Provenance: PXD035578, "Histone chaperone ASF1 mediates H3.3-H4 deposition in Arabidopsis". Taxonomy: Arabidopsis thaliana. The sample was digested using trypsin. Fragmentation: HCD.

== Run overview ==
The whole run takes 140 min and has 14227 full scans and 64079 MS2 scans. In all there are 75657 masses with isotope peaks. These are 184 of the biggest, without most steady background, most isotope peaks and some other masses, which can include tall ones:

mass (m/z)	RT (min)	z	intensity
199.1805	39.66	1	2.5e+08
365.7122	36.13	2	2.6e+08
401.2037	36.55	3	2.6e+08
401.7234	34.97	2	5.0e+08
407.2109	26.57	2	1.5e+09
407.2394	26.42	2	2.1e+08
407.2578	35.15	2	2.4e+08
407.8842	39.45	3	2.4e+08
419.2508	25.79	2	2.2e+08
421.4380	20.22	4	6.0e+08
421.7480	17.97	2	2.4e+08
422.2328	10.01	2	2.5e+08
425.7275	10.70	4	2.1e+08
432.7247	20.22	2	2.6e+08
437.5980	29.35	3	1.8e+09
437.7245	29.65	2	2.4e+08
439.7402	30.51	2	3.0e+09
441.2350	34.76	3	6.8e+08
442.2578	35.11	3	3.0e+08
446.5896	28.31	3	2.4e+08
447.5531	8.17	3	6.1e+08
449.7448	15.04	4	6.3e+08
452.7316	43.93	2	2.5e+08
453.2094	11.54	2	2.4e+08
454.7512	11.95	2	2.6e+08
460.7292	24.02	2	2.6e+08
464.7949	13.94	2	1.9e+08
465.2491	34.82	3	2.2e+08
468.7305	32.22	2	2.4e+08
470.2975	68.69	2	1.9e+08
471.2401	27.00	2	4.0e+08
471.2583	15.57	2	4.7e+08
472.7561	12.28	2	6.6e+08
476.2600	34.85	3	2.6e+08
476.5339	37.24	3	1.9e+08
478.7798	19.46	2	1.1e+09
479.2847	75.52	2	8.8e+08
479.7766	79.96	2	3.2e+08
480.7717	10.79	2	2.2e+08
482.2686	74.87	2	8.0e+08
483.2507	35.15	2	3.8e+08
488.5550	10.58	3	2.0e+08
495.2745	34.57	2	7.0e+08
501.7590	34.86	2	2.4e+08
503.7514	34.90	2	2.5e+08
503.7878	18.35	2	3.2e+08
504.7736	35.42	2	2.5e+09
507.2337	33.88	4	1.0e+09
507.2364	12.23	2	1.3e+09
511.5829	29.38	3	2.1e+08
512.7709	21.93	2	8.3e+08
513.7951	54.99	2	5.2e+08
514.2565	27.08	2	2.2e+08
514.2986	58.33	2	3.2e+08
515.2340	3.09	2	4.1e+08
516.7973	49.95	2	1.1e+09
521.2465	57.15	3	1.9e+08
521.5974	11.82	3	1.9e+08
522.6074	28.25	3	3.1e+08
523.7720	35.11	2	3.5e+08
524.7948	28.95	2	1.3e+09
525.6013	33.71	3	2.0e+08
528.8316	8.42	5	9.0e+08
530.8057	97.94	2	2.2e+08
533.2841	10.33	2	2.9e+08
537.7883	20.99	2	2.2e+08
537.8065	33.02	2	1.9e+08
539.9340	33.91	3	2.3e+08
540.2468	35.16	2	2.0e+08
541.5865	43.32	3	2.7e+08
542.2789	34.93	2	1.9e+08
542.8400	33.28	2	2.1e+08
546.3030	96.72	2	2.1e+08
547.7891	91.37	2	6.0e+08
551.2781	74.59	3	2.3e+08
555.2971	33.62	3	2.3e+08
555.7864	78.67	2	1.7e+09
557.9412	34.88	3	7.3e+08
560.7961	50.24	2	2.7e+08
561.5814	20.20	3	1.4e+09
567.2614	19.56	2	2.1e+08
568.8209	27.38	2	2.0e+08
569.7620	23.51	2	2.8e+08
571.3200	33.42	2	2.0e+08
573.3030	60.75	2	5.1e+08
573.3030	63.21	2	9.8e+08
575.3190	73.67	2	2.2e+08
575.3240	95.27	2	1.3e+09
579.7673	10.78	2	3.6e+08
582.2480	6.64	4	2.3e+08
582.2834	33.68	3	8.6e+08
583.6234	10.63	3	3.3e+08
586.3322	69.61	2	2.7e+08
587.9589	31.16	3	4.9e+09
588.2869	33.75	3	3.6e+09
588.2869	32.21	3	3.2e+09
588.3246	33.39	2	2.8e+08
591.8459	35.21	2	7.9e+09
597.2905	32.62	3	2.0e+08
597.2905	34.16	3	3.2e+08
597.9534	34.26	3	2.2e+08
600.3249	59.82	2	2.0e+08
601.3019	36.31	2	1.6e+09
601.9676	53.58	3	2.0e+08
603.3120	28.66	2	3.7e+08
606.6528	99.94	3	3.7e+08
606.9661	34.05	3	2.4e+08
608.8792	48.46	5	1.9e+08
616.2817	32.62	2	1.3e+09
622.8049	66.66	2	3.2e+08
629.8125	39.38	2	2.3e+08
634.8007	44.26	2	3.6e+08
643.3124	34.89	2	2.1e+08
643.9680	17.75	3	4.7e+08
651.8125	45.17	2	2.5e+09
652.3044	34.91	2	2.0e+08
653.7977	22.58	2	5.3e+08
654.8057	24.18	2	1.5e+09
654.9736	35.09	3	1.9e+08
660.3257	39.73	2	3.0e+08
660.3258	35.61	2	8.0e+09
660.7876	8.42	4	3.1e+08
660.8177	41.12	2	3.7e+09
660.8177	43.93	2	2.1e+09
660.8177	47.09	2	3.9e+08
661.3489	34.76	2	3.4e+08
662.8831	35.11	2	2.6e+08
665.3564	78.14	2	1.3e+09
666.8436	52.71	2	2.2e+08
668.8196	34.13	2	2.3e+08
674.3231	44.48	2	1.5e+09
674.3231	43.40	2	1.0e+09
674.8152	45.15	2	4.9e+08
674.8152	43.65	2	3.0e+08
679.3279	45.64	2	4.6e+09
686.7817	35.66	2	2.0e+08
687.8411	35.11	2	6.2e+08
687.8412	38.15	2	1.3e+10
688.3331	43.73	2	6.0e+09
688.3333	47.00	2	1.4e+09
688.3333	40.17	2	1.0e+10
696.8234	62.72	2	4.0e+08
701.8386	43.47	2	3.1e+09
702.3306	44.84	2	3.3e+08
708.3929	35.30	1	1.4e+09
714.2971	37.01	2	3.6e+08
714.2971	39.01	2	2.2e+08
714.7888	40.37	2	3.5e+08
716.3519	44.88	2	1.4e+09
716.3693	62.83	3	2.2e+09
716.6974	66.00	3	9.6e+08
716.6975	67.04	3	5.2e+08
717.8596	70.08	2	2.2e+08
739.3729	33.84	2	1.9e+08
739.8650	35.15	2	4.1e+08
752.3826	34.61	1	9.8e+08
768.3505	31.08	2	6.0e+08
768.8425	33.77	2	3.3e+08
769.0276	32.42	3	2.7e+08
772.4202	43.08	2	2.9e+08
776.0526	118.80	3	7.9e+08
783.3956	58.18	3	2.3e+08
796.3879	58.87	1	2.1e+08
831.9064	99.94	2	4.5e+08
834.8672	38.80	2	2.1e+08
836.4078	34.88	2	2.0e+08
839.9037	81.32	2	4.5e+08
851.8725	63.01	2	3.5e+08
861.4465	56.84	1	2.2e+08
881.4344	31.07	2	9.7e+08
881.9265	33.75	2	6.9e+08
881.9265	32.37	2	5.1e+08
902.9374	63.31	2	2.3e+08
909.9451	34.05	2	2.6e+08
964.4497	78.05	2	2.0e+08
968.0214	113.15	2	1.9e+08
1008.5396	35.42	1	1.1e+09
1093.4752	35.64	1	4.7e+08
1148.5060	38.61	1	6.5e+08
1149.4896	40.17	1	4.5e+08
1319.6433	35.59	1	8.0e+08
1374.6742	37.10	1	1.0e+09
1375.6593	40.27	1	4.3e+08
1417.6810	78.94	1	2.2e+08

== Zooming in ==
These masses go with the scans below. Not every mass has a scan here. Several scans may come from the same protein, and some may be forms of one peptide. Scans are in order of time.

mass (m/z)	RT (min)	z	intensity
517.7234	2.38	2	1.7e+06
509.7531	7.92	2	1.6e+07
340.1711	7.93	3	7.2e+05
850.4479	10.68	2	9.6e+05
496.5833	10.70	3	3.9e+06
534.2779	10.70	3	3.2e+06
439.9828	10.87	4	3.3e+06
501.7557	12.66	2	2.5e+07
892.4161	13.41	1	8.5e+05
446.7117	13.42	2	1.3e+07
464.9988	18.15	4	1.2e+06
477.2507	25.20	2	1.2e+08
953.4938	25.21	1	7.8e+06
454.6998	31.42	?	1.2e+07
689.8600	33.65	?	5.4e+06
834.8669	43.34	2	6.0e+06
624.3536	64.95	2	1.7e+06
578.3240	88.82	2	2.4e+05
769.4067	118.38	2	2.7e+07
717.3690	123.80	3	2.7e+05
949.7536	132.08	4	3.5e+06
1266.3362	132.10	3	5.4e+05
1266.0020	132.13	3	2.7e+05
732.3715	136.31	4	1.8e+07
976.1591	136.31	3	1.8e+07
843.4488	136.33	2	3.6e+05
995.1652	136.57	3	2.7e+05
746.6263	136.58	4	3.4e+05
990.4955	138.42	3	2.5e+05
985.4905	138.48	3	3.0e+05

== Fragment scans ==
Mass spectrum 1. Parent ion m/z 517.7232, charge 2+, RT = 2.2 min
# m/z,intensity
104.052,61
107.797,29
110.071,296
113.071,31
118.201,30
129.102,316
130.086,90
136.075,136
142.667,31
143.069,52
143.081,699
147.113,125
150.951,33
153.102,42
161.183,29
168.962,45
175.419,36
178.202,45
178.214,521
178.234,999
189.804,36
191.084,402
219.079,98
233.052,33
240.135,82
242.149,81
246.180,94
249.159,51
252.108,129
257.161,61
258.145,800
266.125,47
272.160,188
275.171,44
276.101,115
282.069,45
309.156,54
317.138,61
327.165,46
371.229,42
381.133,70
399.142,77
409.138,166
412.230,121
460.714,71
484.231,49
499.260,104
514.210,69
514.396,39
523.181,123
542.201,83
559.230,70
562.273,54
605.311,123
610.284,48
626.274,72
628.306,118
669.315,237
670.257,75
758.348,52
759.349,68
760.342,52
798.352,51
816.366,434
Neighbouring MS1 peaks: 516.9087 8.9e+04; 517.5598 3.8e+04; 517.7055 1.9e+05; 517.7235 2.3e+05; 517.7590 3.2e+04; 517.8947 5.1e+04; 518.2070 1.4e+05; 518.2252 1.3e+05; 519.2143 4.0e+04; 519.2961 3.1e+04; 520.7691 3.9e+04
Plausible peptides:
  SMGMESHQK (confident, 99%)
Fragment matches:
m/z 147.11: y1
m/z 275.17: y2
m/z 412.23: y3
m/z 499.26: y4
m/z 628.31: y5
m/z 759.35: y6
m/z 816.37: y7
m/z 219.08: b2
m/z 276.10: b3
m/z 129.10: y1-H2O
m/z 130.09: y1-NH3
m/z 257.16: y2-H2O
m/z 258.15: y2-NH3
m/z 798.35: y7-H2O
m/z 191.08: a2
m/z 104.05: Imm-M
m/z 110.07: Imm-H

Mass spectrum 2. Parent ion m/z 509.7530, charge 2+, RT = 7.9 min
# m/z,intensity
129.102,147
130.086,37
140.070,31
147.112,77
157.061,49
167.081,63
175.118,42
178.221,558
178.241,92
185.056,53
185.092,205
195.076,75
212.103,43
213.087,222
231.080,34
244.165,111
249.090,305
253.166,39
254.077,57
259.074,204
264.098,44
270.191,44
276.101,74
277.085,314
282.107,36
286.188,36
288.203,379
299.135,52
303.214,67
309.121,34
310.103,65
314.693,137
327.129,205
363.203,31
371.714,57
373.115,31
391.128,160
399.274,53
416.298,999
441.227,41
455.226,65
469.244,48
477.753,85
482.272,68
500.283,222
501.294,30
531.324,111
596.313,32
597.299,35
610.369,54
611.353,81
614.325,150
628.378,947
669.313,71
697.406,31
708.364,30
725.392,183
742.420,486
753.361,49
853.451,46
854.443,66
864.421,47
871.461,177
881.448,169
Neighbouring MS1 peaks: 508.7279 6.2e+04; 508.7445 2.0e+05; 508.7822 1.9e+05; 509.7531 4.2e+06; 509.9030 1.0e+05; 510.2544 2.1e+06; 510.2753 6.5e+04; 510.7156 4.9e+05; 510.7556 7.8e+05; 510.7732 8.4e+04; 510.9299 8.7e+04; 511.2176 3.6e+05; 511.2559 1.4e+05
Plausible peptides:
  M[+15.9949]ENPDLRK (confident, 99%)
Fragment matches:
m/z 147.11: y1
m/z 303.21: y2
m/z 416.30: y3
m/z 531.32: y4
m/z 628.38: y5
m/z 314.69: y5 2+
m/z 742.42: y6
m/z 371.71: y6 2+
m/z 871.46: y7
m/z 277.09: b2
m/z 391.13: b3
m/z 129.10: y1-H2O
m/z 130.09: y1-NH3
m/z 286.19: y2-NH3
m/z 399.27: y3-NH3
m/z 610.37: y5-H2O
m/z 611.35: y5-NH3
m/z 725.39: y6-NH3
m/z 363.20: y6-NH3 2+
m/z 853.45: y7-H2O
m/z 854.44: y7-NH3
m/z 213.09: b2-CH4SO
m/z 259.07: b2-H2O
m/z 327.13: b3-CH4SO
m/z 373.12: b3-H2O
m/z 249.09: a2
m/z 477.75: parent-CH4SO 2+
m/z 212.10: int(NP)
m/z 270.19: int(LR)
m/z 482.27: int(PDLR)

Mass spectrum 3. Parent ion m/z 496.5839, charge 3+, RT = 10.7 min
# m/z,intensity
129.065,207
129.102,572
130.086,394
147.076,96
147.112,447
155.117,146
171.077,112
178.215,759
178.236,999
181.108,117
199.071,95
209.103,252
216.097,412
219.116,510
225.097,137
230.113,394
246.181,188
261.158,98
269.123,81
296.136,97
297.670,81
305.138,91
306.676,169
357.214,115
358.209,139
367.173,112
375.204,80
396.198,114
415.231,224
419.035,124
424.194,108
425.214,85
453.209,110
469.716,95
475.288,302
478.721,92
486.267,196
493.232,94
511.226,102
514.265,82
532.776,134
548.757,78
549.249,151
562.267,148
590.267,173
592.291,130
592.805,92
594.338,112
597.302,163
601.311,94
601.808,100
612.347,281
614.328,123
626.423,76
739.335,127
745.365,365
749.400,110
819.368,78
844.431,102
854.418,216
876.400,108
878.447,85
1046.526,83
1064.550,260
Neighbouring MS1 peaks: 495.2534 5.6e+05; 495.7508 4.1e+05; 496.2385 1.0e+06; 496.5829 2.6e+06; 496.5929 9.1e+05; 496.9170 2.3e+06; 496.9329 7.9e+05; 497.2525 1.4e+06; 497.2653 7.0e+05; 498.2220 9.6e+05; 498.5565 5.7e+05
Plausible peptides:
  TNAHSVEHHTQVK (confident, 99%)
Fragment matches:
m/z 147.11: y1
m/z 246.18: y2
m/z 475.29: y4
m/z 612.35: y5
m/z 306.68: y5 2+
m/z 749.40: y6
m/z 375.20: y6 2+
m/z 878.45: y7
m/z 1064.55: y9
m/z 532.78: y9 2+
m/z 601.31: y10 2+
m/z 216.10: b2
m/z 424.19: b4
m/z 511.23: b5
m/z 739.34: b7
m/z 876.40: b8
m/z 129.10: y1-H2O
m/z 130.09: y1-NH3
m/z 357.21: y3-NH3
m/z 594.34: y5-H2O
m/z 297.67: y5-H2O 2+
m/z 1046.53: y9-H2O
m/z 199.07: b2-NH3
m/z 269.12: b3-H2O
m/z 592.29: b6-H2O
m/z 396.20: a4
m/z 296.14: int(AHS)
m/z 367.17: int(HTQ)
m/z 453.21: int(HSVE)
m/z 601.81: y10 2+ 13C

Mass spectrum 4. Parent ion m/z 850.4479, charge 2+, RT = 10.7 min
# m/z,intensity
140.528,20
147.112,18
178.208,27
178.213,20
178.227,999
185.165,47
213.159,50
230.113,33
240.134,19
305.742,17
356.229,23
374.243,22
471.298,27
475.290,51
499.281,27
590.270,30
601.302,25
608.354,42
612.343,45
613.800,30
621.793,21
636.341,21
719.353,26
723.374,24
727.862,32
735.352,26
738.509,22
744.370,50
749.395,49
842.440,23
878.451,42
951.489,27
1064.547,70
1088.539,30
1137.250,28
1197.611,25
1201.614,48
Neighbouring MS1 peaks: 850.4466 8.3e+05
Compared with scan 3, this peptide measures about 212.15 Da heavier. The two peak together, so the shorter may have broken off the longer in the ion source. Recurring here: scan 3's y1, y4, y5, y6, y7, y9 and y10 2+. Moved by the same mass: that scan's b4 to 636.34 (b6 here), b5 to 723.37 (b7 here), b7 to 951.49 (b9 here), b8 to 1088.54 (b10 here).
Plausible peptides:
  VLTNAHSVEHHTQVK (confident, 99%)
Fragment matches:
m/z 147.11: y1
m/z 374.24: y3
m/z 475.29: y4
m/z 612.34: y5
m/z 749.40: y6
m/z 878.45: y7
m/z 1064.55: y9
m/z 1201.61: y10
m/z 601.30: y10 2+
m/z 744.37: y13 2+
m/z 213.16: b2
m/z 499.28: b5
m/z 636.34: b6
m/z 723.37: b7
m/z 951.49: b9
m/z 1088.54: b10
m/z 727.86: b13 2+
m/z 356.23: y3-H2O
m/z 735.35: y13-H2O 2+
m/z 719.35: b13-NH3 2+
m/z 185.17: a2
m/z 608.35: a6

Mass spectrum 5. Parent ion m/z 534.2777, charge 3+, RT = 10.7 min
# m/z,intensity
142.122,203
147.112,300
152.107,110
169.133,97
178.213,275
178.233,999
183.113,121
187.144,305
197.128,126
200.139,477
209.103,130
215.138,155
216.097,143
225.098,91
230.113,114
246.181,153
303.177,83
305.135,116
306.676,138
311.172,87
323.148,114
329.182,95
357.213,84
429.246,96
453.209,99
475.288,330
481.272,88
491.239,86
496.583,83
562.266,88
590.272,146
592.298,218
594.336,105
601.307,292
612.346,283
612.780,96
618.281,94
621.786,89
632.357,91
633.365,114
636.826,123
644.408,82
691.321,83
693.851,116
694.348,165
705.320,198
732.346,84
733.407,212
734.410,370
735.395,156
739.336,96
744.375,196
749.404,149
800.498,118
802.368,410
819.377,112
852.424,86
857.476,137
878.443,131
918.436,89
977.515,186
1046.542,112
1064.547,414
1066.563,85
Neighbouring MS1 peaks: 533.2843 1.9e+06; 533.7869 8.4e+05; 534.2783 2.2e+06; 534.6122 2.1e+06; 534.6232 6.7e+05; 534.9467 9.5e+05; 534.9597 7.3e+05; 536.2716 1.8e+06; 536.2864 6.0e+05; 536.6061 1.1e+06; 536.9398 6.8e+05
Compared with scan 4, this peptide measures about 99.07 Da lighter. The two peak together, so the shorter may have broken off the longer in the ion source. Shared peaks include scan 4's y1, y4, y5, y6, y7, y9, y10 2+ and y13 2+. Shifted by that mass: scan 4's b9 to 852.42 (b8 here).
Plausible peptides:
  LTNAHSVEHHTQVK (confident, 99%)
Fragment matches:
m/z 147.11: y1
m/z 246.18: y2
m/z 475.29: y4
m/z 612.35: y5
m/z 306.68: y5 2+
m/z 749.40: y6
m/z 878.44: y7
m/z 977.52: y8
m/z 1064.55: y9
m/z 601.31: y10 2+
m/z 636.83: y11 2+
m/z 693.85: y12 2+
m/z 744.38: y13 2+
m/z 496.58: y13 3+
m/z 215.14: b2
m/z 329.18: b3
m/z 852.42: b8
m/z 357.21: y3-NH3
m/z 594.34: y5-H2O
m/z 1046.54: y9-H2O
m/z 592.30: y10-H2O 2+
m/z 197.13: b2-H2O
m/z 311.17: b3-H2O
m/z 187.14: a2
m/z 323.15: int(NAH)
m/z 453.21: int(HSVE)
m/z 694.35: y12 2+ 13C

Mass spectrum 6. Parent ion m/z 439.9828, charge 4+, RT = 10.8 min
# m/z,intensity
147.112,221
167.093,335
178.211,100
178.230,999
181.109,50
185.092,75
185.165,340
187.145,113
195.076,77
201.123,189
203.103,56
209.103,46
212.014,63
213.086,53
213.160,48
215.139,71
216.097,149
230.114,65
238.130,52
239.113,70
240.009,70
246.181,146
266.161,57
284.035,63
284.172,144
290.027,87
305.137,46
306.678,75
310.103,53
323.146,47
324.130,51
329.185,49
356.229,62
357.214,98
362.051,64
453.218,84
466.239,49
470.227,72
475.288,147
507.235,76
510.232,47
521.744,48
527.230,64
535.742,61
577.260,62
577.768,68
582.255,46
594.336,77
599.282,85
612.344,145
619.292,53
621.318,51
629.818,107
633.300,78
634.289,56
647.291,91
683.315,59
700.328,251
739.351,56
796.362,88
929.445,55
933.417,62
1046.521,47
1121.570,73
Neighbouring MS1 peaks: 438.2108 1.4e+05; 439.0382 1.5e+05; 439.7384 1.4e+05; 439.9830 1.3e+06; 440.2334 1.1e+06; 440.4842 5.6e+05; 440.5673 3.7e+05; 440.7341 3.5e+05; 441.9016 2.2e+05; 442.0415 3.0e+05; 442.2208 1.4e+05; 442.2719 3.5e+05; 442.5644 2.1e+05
Against scan 4, the neutral mass is about 57.02 Da heavier. Shared peaks include scan 4's b2, y1, y4 and y5. Shifted by that mass, divided by the ion's charge: that scan's y9 to 1121.57, y10 2+ to 629.82.
Plausible peptides:
  VLTNAHSVEH[+57.0215]HTQVK (tentative, 55%)
  VLTNAHSVE[+57.0215]HHTQVK (doubtful, 10%)
  VLTNAH[+57.0215]SVEHHTQVK (doubtful, 5%)
The peaks do not settle the modification site.
Fragment matches, taking the likeliest candidate:
m/z 147.11: y1
m/z 246.18: y2
m/z 475.29: y4
m/z 612.34: y5
m/z 306.68: y5 2+
m/z 1121.57: y9
m/z 629.82: y10 2+
m/z 213.16: b2
m/z 356.23: y3-H2O
m/z 357.21: y3-NH3
m/z 594.34: y5-H2O
m/z 633.30: b11-NH3 2+
m/z 185.17: a2
m/z 323.15: int(NAH)
m/z 329.19: int(LTN)
m/z 466.24: int(HTQV)
m/z 510.23: int(SVEH[+57.0215])

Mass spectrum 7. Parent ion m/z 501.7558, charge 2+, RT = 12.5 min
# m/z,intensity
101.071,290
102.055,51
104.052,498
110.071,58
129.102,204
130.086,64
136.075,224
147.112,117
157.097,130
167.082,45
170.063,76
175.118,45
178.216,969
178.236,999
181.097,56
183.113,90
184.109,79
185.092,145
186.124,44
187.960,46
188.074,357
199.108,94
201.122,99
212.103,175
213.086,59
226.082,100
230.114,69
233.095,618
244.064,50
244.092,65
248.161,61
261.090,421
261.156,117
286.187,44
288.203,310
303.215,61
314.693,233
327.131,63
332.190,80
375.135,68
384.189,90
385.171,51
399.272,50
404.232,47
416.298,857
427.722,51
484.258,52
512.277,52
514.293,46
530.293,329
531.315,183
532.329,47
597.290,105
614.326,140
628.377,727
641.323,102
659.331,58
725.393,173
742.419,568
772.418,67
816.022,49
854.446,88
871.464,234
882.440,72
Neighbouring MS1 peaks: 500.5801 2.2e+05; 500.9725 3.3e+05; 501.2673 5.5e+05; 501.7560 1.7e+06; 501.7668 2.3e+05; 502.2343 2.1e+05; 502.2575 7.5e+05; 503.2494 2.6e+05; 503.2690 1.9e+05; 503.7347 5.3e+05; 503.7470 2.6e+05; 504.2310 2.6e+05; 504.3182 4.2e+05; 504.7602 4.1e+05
Compared with scan 2, this peptide measures about 15.99 Da lighter. Recurring here: scan 2's y1, y2, y3, y5, y5 2+, y6 and y7. Moved by the same mass: scan 2's b2 to 261.09, b3 to 375.14.
Plausible peptides:
  MENPDLRK (confident, 99%)
Fragment matches:
m/z 147.11: y1
m/z 303.22: y2
m/z 416.30: y3
m/z 628.38: y5
m/z 314.69: y5 2+
m/z 742.42: y6
m/z 871.46: y7
m/z 261.09: b2
m/z 375.14: b3
m/z 129.10: y1-H2O
m/z 130.09: y1-NH3
m/z 286.19: y2-NH3
m/z 399.27: y3-NH3
m/z 514.29: y4-NH3
m/z 725.39: y6-NH3
m/z 427.72: y7-NH3 2+
m/z 233.10: a2
m/z 184.11: int(NP-CO)
m/z 185.09: int(PD-CO)
m/z 212.10: int(NP)
m/z 213.09: int(PD)
m/z 226.08: int(EN-H2O)
m/z 244.09: int(EN)
m/z 327.13: int(NPD)
m/z 102.06: Imm-E
m/z 104.05: Imm-M

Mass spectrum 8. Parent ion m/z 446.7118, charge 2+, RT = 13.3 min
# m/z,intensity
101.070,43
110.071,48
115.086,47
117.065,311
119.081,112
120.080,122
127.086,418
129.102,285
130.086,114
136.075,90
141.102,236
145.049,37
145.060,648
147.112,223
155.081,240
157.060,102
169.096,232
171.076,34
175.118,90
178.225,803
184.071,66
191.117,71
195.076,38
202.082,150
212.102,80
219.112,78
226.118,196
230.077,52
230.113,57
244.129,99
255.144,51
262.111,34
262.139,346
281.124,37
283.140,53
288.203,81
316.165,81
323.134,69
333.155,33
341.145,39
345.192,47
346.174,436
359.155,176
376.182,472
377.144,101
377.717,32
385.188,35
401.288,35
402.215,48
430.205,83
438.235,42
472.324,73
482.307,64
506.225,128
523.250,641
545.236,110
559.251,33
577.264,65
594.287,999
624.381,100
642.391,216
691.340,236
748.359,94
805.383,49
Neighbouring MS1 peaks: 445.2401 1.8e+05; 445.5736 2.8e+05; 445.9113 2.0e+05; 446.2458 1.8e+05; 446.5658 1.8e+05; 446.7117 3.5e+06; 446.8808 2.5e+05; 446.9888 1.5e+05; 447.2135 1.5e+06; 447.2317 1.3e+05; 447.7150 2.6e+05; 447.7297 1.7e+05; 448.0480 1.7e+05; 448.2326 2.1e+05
Plausible peptides:
  SGGPAFNDK (confident, 99%)
Fragment matches:
m/z 147.11: y1
m/z 262.14: y2
m/z 376.18: y3
m/z 523.25: y4
m/z 594.29: y5
m/z 691.34: y6
m/z 346.17: y6 2+
m/z 748.36: y7
m/z 805.38: y8
m/z 145.06: b2
m/z 202.08: b3
m/z 129.10: y1-H2O
m/z 130.09: y1-NH3
m/z 244.13: y2-H2O
m/z 359.16: y3-NH3
m/z 506.23: y4-NH3
m/z 577.26: y5-NH3
m/z 184.07: b3-H2O
m/z 281.12: b4-H2O
m/z 117.07: a2
m/z 127.09: int(GP-CO)
m/z 141.10: int(PA-CO)
m/z 155.08: int(GP)
m/z 169.10: int(PA)
m/z 191.12: int(AF-CO)
m/z 212.10: int(GGP)
m/z 219.11: int(AF)
m/z 226.12: int(GPA)
m/z 230.08: int(ND)
m/z 283.14: int(GGPA)
m/z 316.17: int(PAF)
m/z 333.16: int(AFN)
m/z 377.14: int(FND)
m/z 430.21: int(PAFN)
m/z 545.24: int(PAFND)
m/z 120.08: Imm-F

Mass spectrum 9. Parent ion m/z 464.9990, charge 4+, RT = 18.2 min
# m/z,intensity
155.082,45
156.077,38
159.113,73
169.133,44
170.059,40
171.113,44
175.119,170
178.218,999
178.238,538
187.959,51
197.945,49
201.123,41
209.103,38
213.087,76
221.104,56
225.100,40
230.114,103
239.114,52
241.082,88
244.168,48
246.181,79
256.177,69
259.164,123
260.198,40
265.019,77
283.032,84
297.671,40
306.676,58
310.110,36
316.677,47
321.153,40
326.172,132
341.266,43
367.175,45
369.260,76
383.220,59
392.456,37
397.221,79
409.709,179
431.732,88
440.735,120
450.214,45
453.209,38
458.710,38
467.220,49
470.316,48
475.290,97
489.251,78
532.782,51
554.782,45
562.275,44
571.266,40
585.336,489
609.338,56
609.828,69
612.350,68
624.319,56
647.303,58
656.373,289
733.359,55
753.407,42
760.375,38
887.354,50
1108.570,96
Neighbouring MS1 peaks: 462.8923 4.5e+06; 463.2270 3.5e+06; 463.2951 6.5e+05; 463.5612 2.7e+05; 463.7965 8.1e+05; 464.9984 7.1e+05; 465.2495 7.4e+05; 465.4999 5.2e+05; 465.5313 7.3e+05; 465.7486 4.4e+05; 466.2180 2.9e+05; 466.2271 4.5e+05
Relative to scan 4, the neutral mass is about 157.09 Da heavier. The peaks in common include that scan's y4 and y5. Moved by the same mass: scan 4's b5 to 656.37 (b6 here), b9 to 1108.57 (b10 here).
Plausible peptides:
  RVLTN[+0.9840]AHSVEHHTQVK (confident, 99%)
Fragment matches:
m/z 246.18: y2
m/z 475.29: y4
m/z 612.35: y5
m/z 306.68: y5 2+
m/z 532.78: y9 2+
m/z 256.18: b2
m/z 369.26: b3
m/z 470.32: b4
m/z 585.34: b5
m/z 656.37: b6
m/z 397.22: b7 2+
m/z 440.74: b8 2+
m/z 1108.57: b10
m/z 554.78: b10 2+
m/z 297.67: y5-H2O 2+
m/z 431.73: b8-H2O 2+
m/z 733.36: b13-H2O 2+
m/z 341.27: a3
m/z 367.18: int(HTQ)
m/z 453.21: int(HSVE)

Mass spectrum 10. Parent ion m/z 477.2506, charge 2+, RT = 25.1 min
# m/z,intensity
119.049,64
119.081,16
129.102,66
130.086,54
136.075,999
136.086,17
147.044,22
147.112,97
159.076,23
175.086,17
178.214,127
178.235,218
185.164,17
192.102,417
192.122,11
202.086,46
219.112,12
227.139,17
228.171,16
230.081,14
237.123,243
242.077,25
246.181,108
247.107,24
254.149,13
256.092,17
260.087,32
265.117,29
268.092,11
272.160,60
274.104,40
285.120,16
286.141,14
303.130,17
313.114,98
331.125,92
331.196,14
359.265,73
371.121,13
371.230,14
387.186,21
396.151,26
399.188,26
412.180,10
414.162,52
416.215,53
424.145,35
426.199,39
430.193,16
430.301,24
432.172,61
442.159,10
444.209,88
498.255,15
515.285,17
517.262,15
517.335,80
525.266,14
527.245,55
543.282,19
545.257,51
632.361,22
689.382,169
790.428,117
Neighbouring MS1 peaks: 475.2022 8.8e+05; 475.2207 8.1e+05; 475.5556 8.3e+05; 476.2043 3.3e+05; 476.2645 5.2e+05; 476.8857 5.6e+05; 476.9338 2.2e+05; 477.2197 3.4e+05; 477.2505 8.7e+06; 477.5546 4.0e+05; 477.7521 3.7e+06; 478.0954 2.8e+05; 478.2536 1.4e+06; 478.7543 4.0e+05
Plausible peptides:
  YTGDSALVK (confident, 99%)
Fragment matches:
m/z 147.11: y1
m/z 246.18: y2
m/z 359.27: y3
m/z 430.30: y4
m/z 517.34: y5
m/z 632.36: y6
m/z 689.38: y7
m/z 790.43: y8
m/z 265.12: b2
m/z 129.10: y1-H2O
m/z 130.09: y1-NH3
m/z 228.17: y2-H2O
m/z 247.11: b2-H2O
m/z 237.12: a2
m/z 159.08: int(TG)
m/z 242.08: int(GDS-H2O)
m/z 254.15: int(SAL-H2O)
m/z 256.09: int(TGD-H2O)
m/z 260.09: int(GDS)
m/z 272.16: int(SAL)
m/z 274.10: int(TGD)
m/z 331.13: int(GDSA)
m/z 371.23: int(SALV)
m/z 387.19: int(DSAL)
m/z 136.08: Imm-Y

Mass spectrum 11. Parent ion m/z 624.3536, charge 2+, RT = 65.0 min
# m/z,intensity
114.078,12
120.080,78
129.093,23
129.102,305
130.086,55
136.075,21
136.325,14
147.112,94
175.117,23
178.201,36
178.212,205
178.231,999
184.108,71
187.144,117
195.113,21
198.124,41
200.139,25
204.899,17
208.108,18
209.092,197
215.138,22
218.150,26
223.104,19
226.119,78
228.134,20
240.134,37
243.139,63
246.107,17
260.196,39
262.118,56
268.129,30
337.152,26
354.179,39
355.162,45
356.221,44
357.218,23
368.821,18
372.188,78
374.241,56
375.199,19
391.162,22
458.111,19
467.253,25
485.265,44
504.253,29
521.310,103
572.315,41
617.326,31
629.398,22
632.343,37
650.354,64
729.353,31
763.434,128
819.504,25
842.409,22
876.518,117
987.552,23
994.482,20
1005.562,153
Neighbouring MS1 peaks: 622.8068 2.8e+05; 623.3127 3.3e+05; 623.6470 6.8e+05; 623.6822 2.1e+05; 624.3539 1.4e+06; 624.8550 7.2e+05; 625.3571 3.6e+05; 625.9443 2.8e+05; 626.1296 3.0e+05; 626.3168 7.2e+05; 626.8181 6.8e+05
Plausible peptides:
  NKEILEFNIK (confident, 99%)
Fragment matches:
m/z 147.11: y1
m/z 260.20: y2
m/z 374.24: y3
m/z 521.31: y4
m/z 650.35: y5
m/z 763.43: y6
m/z 876.52: y7
m/z 1005.56: y8
m/z 372.19: b3
m/z 485.27: b4
m/z 129.10: y1-H2O
m/z 130.09: y1-NH3
m/z 357.22: y3-NH3
m/z 632.34: y5-H2O
m/z 987.55: y8-H2O
m/z 226.12: b2-NH3
m/z 354.18: b3-H2O
m/z 355.16: b3-NH3
m/z 467.25: b4-H2O
m/z 356.22: int(EIL)
m/z 375.20: int(FNI)
m/z 391.16: int(EFN)
m/z 120.08: Imm-F

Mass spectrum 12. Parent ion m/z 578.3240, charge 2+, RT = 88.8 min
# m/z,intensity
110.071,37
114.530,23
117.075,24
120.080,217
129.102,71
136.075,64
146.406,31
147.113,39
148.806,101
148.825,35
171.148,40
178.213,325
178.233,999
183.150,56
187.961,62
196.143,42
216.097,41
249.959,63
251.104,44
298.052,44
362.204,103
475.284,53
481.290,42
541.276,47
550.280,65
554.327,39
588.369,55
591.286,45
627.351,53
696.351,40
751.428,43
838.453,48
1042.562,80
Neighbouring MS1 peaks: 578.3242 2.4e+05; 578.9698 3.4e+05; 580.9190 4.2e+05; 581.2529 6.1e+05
Plausible peptides:
  IGFSYLISQK (confident, 99%)
Fragment matches:
m/z 147.11: y1
m/z 362.20: y3
m/z 475.28: y4
m/z 588.37: y5
m/z 751.43: y6
m/z 838.45: y7
m/z 1042.56: y9
m/z 129.10: y1-H2O
m/z 120.08: Imm-F
m/z 136.08: Imm-Y

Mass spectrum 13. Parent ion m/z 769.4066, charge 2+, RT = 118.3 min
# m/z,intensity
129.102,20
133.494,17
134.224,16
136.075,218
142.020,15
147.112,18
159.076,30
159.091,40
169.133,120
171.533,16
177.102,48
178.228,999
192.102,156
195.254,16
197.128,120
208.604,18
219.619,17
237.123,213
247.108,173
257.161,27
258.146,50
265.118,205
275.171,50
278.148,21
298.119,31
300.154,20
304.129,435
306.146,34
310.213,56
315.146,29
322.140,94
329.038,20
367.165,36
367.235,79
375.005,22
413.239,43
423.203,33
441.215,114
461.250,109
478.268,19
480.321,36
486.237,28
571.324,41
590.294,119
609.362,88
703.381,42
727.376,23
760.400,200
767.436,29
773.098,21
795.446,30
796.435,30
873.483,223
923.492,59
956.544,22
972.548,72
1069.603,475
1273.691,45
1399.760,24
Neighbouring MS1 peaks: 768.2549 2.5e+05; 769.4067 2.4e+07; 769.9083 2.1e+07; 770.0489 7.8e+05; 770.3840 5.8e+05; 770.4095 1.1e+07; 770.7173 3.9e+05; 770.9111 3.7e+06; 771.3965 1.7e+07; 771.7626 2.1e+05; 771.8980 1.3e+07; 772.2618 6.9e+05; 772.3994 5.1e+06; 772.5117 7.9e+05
Plausible peptides:
  YTGFPVLGIEWQK (confident, 99%)
Fragment matches:
m/z 147.11: y1
m/z 275.17: y2
m/z 461.25: y3
m/z 590.29: y4
m/z 703.38: y5
m/z 760.40: y6
m/z 873.48: y7
m/z 972.55: y8
m/z 1069.60: y9
m/z 1273.69: y11
m/z 265.12: b2
m/z 322.14: b3
m/z 129.10: y1-H2O
m/z 257.16: y2-H2O
m/z 258.15: y2-NH3
m/z 478.27: y8-NH3 2+
m/z 247.11: b2-H2O
m/z 304.13: b3-H2O
m/z 237.12: a2
m/z 159.08: int(TG)
m/z 169.13: int(PV-CO)
m/z 197.13: int(PV)
m/z 300.15: int(GIE)
m/z 306.15: int(TGF)
m/z 310.21: int(PVL)
m/z 315.15: int(WQ)
m/z 367.24: int(PVLG)
m/z 413.24: int(LGIE)
m/z 480.32: int(PVLGI)
m/z 486.24: int(GIEW)
m/z 609.36: int(PVLGIE)
m/z 136.08: Imm-Y
m/z 159.09: Imm-W

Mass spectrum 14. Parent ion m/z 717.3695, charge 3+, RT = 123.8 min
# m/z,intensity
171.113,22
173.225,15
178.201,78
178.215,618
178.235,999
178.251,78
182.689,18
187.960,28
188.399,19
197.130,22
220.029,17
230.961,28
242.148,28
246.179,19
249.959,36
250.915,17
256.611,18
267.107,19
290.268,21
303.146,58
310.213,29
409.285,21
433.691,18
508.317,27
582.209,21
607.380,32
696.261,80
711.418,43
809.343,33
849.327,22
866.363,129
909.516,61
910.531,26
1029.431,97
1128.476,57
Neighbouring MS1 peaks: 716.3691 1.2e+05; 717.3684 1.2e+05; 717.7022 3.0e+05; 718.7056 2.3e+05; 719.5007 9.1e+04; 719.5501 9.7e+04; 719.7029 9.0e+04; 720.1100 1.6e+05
Plausible peptides:
  HEDAENIGYVIPTPVIVHF (confident, 99%)
Fragment matches:
m/z 303.15: y2
m/z 711.42: y6
m/z 909.52: y8
m/z 267.11: b2
m/z 582.21: b5
m/z 696.26: b6
m/z 809.34: b7
m/z 866.36: b8
m/z 433.69: b8 2+
m/z 1029.43: b9
m/z 1128.48: b10
m/z 849.33: b8-NH3
m/z 310.21: int(VIP)
m/z 607.38: int(PTPVIV)

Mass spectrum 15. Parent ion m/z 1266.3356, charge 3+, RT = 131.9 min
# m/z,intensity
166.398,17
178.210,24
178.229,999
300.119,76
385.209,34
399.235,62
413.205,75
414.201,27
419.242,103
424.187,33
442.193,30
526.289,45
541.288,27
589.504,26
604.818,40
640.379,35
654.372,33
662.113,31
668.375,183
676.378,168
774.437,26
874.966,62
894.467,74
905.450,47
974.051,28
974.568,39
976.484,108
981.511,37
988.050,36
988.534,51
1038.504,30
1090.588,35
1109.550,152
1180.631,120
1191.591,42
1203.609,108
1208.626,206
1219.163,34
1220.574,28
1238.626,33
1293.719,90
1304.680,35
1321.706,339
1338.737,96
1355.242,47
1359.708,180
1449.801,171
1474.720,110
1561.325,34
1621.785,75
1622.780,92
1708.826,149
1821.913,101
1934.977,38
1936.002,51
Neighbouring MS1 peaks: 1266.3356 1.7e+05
Plausible peptides:
  RIEPTAPESQVLKPSDIILSFDGVNIANDGTVPFR with an M+1 precursor (confident, 99%)
Fragment matches:
m/z 419.24: y3
m/z 676.38: y6
m/z 905.45: y8
m/z 976.48: y9
m/z 1203.61: y11
m/z 1359.71: y13
m/z 1474.72: y14
m/z 1621.79: y15
m/z 1708.83: y16
m/z 1821.91: y17
m/z 1934.98: y18
m/z 399.24: b3
m/z 668.38: b6
m/z 894.47: b8
m/z 981.51: b9
m/z 1109.55: b10
m/z 1208.63: b11
m/z 604.82: b11 2+
m/z 1321.71: b12
m/z 1449.80: b13
m/z 874.97: b16 2+
m/z 988.05: b18 2+
m/z 1219.16: b22 2+
m/z 1191.59: b11-NH3
m/z 1304.68: b12-NH3
m/z 640.38: a6
m/z 1180.63: a11
m/z 1293.72: a12
m/z 300.12: int(PSD)
m/z 413.21: int(PSDI)
m/z 414.20: int(IAND)
m/z 442.19: int(PESQ)
m/z 526.29: int(PSDII)
m/z 1622.78: y15 13C

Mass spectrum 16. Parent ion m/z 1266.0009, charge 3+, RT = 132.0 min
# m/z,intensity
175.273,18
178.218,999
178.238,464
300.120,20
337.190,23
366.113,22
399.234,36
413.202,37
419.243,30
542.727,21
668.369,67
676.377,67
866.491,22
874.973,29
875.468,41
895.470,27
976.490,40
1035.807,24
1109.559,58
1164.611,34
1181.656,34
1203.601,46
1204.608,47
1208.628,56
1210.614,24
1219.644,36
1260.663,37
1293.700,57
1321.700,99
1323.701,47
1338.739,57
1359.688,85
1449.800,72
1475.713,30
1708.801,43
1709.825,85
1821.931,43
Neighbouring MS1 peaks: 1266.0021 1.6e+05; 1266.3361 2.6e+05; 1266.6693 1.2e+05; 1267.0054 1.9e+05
Plausible peptides:
  RIEPTAPESQVLKPSDIILSFDGVNIANDGTVPFR (fairly confident, 90%)
Fragment matches:
m/z 419.24: y3
m/z 676.38: y6
m/z 976.49: y9
m/z 1203.60: y11
m/z 1359.69: y13
m/z 1708.80: y16
m/z 1821.93: y17
m/z 399.23: b3
m/z 668.37: b6
m/z 1109.56: b10
m/z 1208.63: b11
m/z 1321.70: b12
m/z 1449.80: b13
m/z 874.97: b16 2+
m/z 300.12: int(PSD)
m/z 413.20: int(PSDI)
m/z 875.47: b16 2+ 13C
m/z 1204.61: y11 13C

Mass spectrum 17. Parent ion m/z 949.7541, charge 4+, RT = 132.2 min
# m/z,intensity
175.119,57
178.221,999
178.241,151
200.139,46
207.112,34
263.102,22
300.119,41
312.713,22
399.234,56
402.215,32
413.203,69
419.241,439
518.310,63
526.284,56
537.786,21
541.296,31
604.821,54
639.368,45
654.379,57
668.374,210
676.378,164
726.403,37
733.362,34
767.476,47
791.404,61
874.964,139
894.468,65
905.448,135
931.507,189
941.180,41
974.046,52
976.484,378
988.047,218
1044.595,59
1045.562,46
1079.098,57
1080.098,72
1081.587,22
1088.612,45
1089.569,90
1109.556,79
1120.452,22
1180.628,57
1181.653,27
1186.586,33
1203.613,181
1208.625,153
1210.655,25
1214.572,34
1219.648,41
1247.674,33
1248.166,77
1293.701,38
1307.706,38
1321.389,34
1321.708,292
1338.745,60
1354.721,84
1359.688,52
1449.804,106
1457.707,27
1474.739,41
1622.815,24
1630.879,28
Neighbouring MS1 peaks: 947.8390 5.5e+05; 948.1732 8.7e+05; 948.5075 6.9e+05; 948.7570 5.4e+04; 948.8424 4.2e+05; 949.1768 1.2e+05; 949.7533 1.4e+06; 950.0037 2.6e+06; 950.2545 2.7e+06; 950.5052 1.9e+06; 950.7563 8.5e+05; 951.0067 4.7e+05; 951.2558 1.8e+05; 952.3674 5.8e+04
The same neutral mass as scan 16, at another charge and at about the same time. Shared peaks include that scan's b12, b13, b16 2+, y3, y6, y9, y11 and y13.
Plausible peptides:
  RIEPTAPESQVLKPSDIILSFDGVNIANDGTVPFR (confident, 99%)
Fragment matches:
m/z 175.12: y1
m/z 419.24: y3
m/z 518.31: y4
m/z 676.38: y6
m/z 791.40: y7
m/z 905.45: y8
m/z 976.48: y9
m/z 1089.57: y10
m/z 1203.61: y11
m/z 1359.69: y13
m/z 1474.74: y14
m/z 399.23: b3
m/z 668.37: b6
m/z 894.47: b8
m/z 1109.56: b10
m/z 1208.63: b11
m/z 604.82: b11 2+
m/z 1321.71: b12
m/z 1449.80: b13
m/z 874.96: b16 2+
m/z 931.51: b17 2+
m/z 988.05: b18 2+
m/z 1044.60: b19 2+
m/z 1247.67: b23 2+
m/z 402.22: y3-NH3
m/z 1186.59: y11-NH3
m/z 1457.71: y14-NH3
m/z 1079.10: b20-H2O 2+
m/z 1180.63: a11
m/z 263.10: int(FD)
m/z 300.12: int(PSD)
m/z 413.20: int(PSDI)
m/z 526.28: int(PSDII)
m/z 639.37: int(PSDIIL)
m/z 1248.17: b23 2+ 13C

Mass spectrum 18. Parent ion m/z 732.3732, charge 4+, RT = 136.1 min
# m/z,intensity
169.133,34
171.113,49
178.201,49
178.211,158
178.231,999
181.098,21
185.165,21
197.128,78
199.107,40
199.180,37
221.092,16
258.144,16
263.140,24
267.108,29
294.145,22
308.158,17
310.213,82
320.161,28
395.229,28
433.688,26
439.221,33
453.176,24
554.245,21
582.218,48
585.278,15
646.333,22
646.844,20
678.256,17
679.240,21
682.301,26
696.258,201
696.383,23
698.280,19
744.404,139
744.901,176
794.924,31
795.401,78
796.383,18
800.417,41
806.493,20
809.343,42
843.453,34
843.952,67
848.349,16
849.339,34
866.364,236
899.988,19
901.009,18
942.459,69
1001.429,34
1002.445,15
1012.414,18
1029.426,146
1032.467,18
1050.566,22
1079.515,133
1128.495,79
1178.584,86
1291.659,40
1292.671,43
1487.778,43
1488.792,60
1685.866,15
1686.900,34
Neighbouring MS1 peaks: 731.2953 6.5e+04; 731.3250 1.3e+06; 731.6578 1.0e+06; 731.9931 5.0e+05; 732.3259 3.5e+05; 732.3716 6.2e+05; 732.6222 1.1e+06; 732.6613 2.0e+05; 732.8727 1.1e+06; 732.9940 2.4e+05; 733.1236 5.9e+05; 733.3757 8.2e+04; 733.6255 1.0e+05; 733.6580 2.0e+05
Against scan 14, the neutral mass is about 776.38 Da heavier. Recurring here: scan 14's b2, b5, b6, b7, b8, b8 2+, b9 and b10. Shifted by that mass: scan 14's y2 to 1079.52 (y8 here), y6 to 1487.78 (y12 here), y8 to 1685.87 (y14 here).
Plausible peptides:
  HEDAENIGYVIPTPVIVHFIQDYEK (confident, 99%)
Fragment matches:
m/z 439.22: y3
m/z 554.25: y4
m/z 682.30: y5
m/z 795.40: y6
m/z 942.46: y7
m/z 1079.52: y8
m/z 1178.58: y9
m/z 1291.66: y10
m/z 646.33: y10 2+
m/z 1487.78: y12
m/z 744.40: y12 2+
m/z 794.92: y13 2+
m/z 1685.87: y14
m/z 843.45: y14 2+
m/z 899.99: y15 2+
m/z 267.11: b2
m/z 453.18: b4
m/z 582.22: b5
m/z 696.26: b6
m/z 809.34: b7
m/z 866.36: b8
m/z 433.69: b8 2+
m/z 1029.43: b9
m/z 1128.50: b10
m/z 258.14: y2-H2O
m/z 1050.57: y18-H2O 2+
m/z 678.26: b6-H2O
m/z 679.24: b6-NH3
m/z 848.35: b8-H2O
m/z 849.34: b8-NH3
m/z 1012.41: b9-NH3
m/z 1001.43: a9
m/z 169.13: int(PV-CO)
m/z 171.11: int(IG)
m/z 181.10: int(PT-H2O)
m/z 197.13: int(PV)
m/z 199.11: int(PT)
m/z 221.09: int(GY)
m/z 263.14: int(YV)
m/z 310.21: int(VIP)
m/z 320.16: int(GYV)
m/z 395.23: int(PTPV)
m/z 744.90: y12 2+ 13C
m/z 843.95: y14 2+ 13C
m/z 1292.67: y10 13C
m/z 1488.79: y12 13C

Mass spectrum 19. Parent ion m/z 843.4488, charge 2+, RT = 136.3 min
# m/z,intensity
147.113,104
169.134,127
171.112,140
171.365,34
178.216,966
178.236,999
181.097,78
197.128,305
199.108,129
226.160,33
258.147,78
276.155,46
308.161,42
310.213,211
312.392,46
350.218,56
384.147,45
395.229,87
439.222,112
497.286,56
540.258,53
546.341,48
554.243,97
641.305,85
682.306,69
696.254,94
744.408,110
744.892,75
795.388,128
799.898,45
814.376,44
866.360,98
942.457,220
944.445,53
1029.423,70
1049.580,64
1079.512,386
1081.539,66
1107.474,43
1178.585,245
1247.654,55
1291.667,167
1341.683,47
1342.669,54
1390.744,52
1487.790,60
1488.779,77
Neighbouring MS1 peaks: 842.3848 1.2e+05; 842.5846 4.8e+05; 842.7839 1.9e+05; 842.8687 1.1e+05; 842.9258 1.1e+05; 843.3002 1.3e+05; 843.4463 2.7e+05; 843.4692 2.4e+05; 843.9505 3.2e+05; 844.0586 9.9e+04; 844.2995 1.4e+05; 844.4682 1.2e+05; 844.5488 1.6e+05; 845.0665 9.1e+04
Compared with scan 18, this peptide measures about 1240.58 Da lighter. The two peak together, so the shorter may have broken off the longer in the ion source. Recurring here: scan 18's y4, y5, y6, y7, y8, y9, y10 and y12.
Plausible peptides:
  PTPVIVHFIQDYEK (confident, 99%)
Fragment matches:
m/z 147.11: y1
m/z 276.16: y2
m/z 439.22: y3
m/z 554.24: y4
m/z 682.31: y5
m/z 795.39: y6
m/z 942.46: y7
m/z 1079.51: y8
m/z 540.26: y8 2+
m/z 1178.59: y9
m/z 1291.67: y10
m/z 1390.74: y11
m/z 1487.79: y12
m/z 199.11: b2
m/z 395.23: b4
m/z 258.15: y2-H2O
m/z 181.10: b2-H2O
m/z 171.11: a2
m/z 310.21: int(PVI)
m/z 350.22: int(IVH)
m/z 497.29: int(IVHF)
m/z 546.34: int(PVIVH)

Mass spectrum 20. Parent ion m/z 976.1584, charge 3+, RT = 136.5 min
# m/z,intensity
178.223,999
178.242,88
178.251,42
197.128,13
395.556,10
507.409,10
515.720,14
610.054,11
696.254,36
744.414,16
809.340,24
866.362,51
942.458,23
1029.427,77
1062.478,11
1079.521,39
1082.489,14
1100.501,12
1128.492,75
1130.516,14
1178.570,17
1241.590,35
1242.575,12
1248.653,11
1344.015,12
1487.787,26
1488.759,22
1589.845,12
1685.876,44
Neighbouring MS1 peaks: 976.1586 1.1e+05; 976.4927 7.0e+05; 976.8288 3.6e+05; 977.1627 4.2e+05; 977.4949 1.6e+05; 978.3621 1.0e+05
The same neutral mass as scan 18, at another charge and at about the same time. Shared peaks include that scan's b8, b9, b10, y7, y8, y9, y12 and y14.
Plausible peptides:
  HEDAENIGYVIPTPVIVHFIQDYEK (fairly confident, 90%)
Fragment matches:
m/z 942.46: y7
m/z 1079.52: y8
m/z 1178.57: y9
m/z 1487.79: y12
m/z 1685.88: y14
m/z 696.25: b6
m/z 809.34: b7
m/z 866.36: b8
m/z 1029.43: b9
m/z 1128.49: b10
m/z 1241.59: b11
m/z 1062.48: y8-NH3
m/z 1100.50: a10

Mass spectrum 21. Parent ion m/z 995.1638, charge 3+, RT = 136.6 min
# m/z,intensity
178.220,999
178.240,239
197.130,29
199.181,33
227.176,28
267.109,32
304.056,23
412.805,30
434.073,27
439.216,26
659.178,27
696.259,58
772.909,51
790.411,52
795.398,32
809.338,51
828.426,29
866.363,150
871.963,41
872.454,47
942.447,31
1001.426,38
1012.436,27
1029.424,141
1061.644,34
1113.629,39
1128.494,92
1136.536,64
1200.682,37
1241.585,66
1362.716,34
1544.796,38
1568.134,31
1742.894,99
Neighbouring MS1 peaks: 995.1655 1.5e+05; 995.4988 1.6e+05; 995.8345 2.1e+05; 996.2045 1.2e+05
Compared with scan 18, this peptide measures about 57.01 Da heavier. Recurring here: scan 18's b6, b7, b8, b9, b10, y3, y6 and y7. Shifted by that mass, divided by the ion's charge: scan 18's y8 to 1136.54, y12 to 1544.80, y12 2+ to 772.91, y14 to 1742.89, y14 2+ to 871.96.
Plausible peptides:
  HEDAENIGYVIPTPVIVH[+57.0215]FIQDYEK (fairly confident, 90%)
Fragment matches:
m/z 439.22: y3
m/z 795.40: y6
m/z 942.45: y7
m/z 1136.54: y8
m/z 1544.80: y12
m/z 772.91: y12 2+
m/z 1742.89: y14
m/z 871.96: y14 2+
m/z 267.11: b2
m/z 696.26: b6
m/z 809.34: b7
m/z 866.36: b8
m/z 1029.42: b9
m/z 1128.49: b10
m/z 1241.59: b11
m/z 1001.43: a9

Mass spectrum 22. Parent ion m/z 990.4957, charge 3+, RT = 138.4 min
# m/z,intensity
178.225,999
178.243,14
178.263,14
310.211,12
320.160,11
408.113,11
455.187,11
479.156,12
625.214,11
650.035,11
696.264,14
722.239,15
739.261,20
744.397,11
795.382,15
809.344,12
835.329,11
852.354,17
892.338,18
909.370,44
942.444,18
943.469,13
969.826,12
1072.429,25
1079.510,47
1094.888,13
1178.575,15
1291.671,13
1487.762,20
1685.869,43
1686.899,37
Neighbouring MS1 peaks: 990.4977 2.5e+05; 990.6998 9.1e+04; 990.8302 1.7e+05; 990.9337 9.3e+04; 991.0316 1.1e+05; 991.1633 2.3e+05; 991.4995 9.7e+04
Relative to scan 21, this peptide measures about 14.00 Da lighter. Recurring here: that scan's y6 and y7. Shifted by that mass: that scan's b8 to 852.35 (b7 here).
Plausible peptides:
  [+43.0058]-HEDAENIGYVIPTPVIVHFIQDYEK (fairly confident, 90%)
Fragment matches:
m/z 795.38: y6
m/z 942.44: y7
m/z 1079.51: y8
m/z 1178.58: y9
m/z 1291.67: y10
m/z 1487.76: y12
m/z 744.40: y12 2+
m/z 1685.87: y14
m/z 625.21: b5
m/z 739.26: b6
m/z 852.35: b7
m/z 909.37: b8
m/z 455.19: b8 2+
m/z 1072.43: b9
m/z 722.24: b6-NH3
m/z 835.33: b7-NH3
m/z 892.34: b8-NH3
m/z 310.21: int(VIP)
m/z 320.16: int(GYV)

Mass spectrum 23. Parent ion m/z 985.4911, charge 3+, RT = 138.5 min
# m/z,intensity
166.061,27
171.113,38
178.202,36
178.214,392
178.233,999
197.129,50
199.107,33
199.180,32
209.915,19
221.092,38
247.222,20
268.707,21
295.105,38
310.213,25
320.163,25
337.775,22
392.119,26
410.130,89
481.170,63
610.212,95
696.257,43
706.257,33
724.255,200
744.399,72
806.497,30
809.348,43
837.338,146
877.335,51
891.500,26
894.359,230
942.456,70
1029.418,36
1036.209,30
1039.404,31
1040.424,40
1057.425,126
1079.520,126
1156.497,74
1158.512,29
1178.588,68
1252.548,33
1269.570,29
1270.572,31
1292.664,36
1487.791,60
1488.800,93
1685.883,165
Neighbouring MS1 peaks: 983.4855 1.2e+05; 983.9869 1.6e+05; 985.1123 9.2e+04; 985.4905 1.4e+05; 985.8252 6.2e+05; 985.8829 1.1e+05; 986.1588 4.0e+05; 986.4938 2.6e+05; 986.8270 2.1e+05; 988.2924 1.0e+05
Against scan 18, the neutral mass is about 27.99 Da heavier. Recurring here: that scan's y7, y8, y9, y12, y12 2+ and y14. Shifted by that mass: scan 18's b4 to 481.17, b5 to 610.21, b6 to 724.26, b7 to 837.34, b8 to 894.36.
Plausible peptides:
  [+27.9949]-HEDAENIGYVIPTPVIVHFIQDYEK (fairly confident, 90%)
Fragment matches:
m/z 942.46: y7
m/z 1079.52: y8
m/z 1178.59: y9
m/z 1487.79: y12
m/z 744.40: y12 2+
m/z 1685.88: y14
m/z 166.06: b1
m/z 295.11: b2
m/z 410.13: b3
m/z 481.17: b4
m/z 610.21: b5
m/z 724.26: b6
m/z 837.34: b7
m/z 894.36: b8
m/z 1057.43: b9
m/z 1156.50: b10
m/z 1269.57: b11
m/z 392.12: b3-H2O
m/z 877.34: b8-NH3
m/z 1039.40: b9-H2O
m/z 1252.55: b11-NH3
m/z 696.26: a6
m/z 809.35: a7
m/z 171.11: int(IG)
m/z 197.13: int(PV)
m/z 199.11: int(PT)
m/z 221.09: int(GY)
m/z 310.21: int(VIP)
m/z 320.16: int(GYV)
m/z 1270.57: b11 13C
m/z 1488.80: y12 13C

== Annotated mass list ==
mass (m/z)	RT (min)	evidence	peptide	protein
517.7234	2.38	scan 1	SMGMESHQK	DEGP9
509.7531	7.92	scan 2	M[+15.9949]ENPDLRK	DEGP9
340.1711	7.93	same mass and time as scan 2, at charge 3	M[+15.9949]ENPDLRK	DEGP9
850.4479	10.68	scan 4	VLTNAHSVEHHTQVK	DEGP9
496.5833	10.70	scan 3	TNAHSVEHHTQVK	DEGP9
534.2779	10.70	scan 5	LTNAHSVEHHTQVK	DEGP9
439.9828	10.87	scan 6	VLTNAHSVEH[+57.0215]HTQVK (uncertain)	DEGP9, if the peptide is right
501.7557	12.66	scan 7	MENPDLRK	DEGP9
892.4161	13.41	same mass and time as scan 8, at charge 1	SGGPAFNDK	DEGP9
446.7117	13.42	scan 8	SGGPAFNDK	DEGP9
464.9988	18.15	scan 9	RVLTN[+0.9840]AHSVEHHTQVK	DEGP9
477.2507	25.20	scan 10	YTGDSALVK	DEGP9
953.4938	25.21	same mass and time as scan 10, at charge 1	YTGDSALVK	DEGP9
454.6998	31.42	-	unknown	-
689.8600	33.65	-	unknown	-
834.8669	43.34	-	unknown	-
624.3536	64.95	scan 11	NKEILEFNIK	DEGP9
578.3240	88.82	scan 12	IGFSYLISQK	DEGP9
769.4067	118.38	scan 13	YTGFPVLGIEWQK	DEGP9
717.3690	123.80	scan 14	HEDAENIGYVIPTPVIVHF	DEGP9
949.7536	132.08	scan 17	RIEPTAPESQVLKPSDIILSFDGVNIANDGTVPFR	DEGP9
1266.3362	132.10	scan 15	RIEPTAPESQVLKPSDIILSFDGVNIANDGTVPFR with an M+1 precursor	DEGP9
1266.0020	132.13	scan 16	RIEPTAPESQVLKPSDIILSFDGVNIANDGTVPFR	DEGP9
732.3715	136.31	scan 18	HEDAENIGYVIPTPVIVHFIQDYEK	DEGP9
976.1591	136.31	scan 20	HEDAENIGYVIPTPVIVHFIQDYEK	DEGP9
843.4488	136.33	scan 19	PTPVIVHFIQDYEK	DEGP9
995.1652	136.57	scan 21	HEDAENIGYVIPTPVIVH[+57.0215]FIQDYEK	DEGP9
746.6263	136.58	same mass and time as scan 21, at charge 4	HEDAENIGYVIPTPVIVH[+57.0215]FIQDYEK	DEGP9
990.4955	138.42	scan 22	[+43.0058]-HEDAENIGYVIPTPVIVHFIQDYEK	DEGP9
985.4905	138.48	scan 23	[+27.9949]-HEDAENIGYVIPTPVIVHFIQDYEK	DEGP9

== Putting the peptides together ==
- Scans 1, 2, 3, 4, 5, 7, 8, 9, 10, 11, 12, 13, 14, 15, 16, 17, 18, 19, 20, 21, 22 and 23: 15 peptides of Protease Do-like 9 (DEGP9, Q9FL12). These scans cover residues 163-178, 278-286, 299-323, 327-356, 362-396, 401-419 and 423-432 of its 592 residues. Scan 6 may belong here too.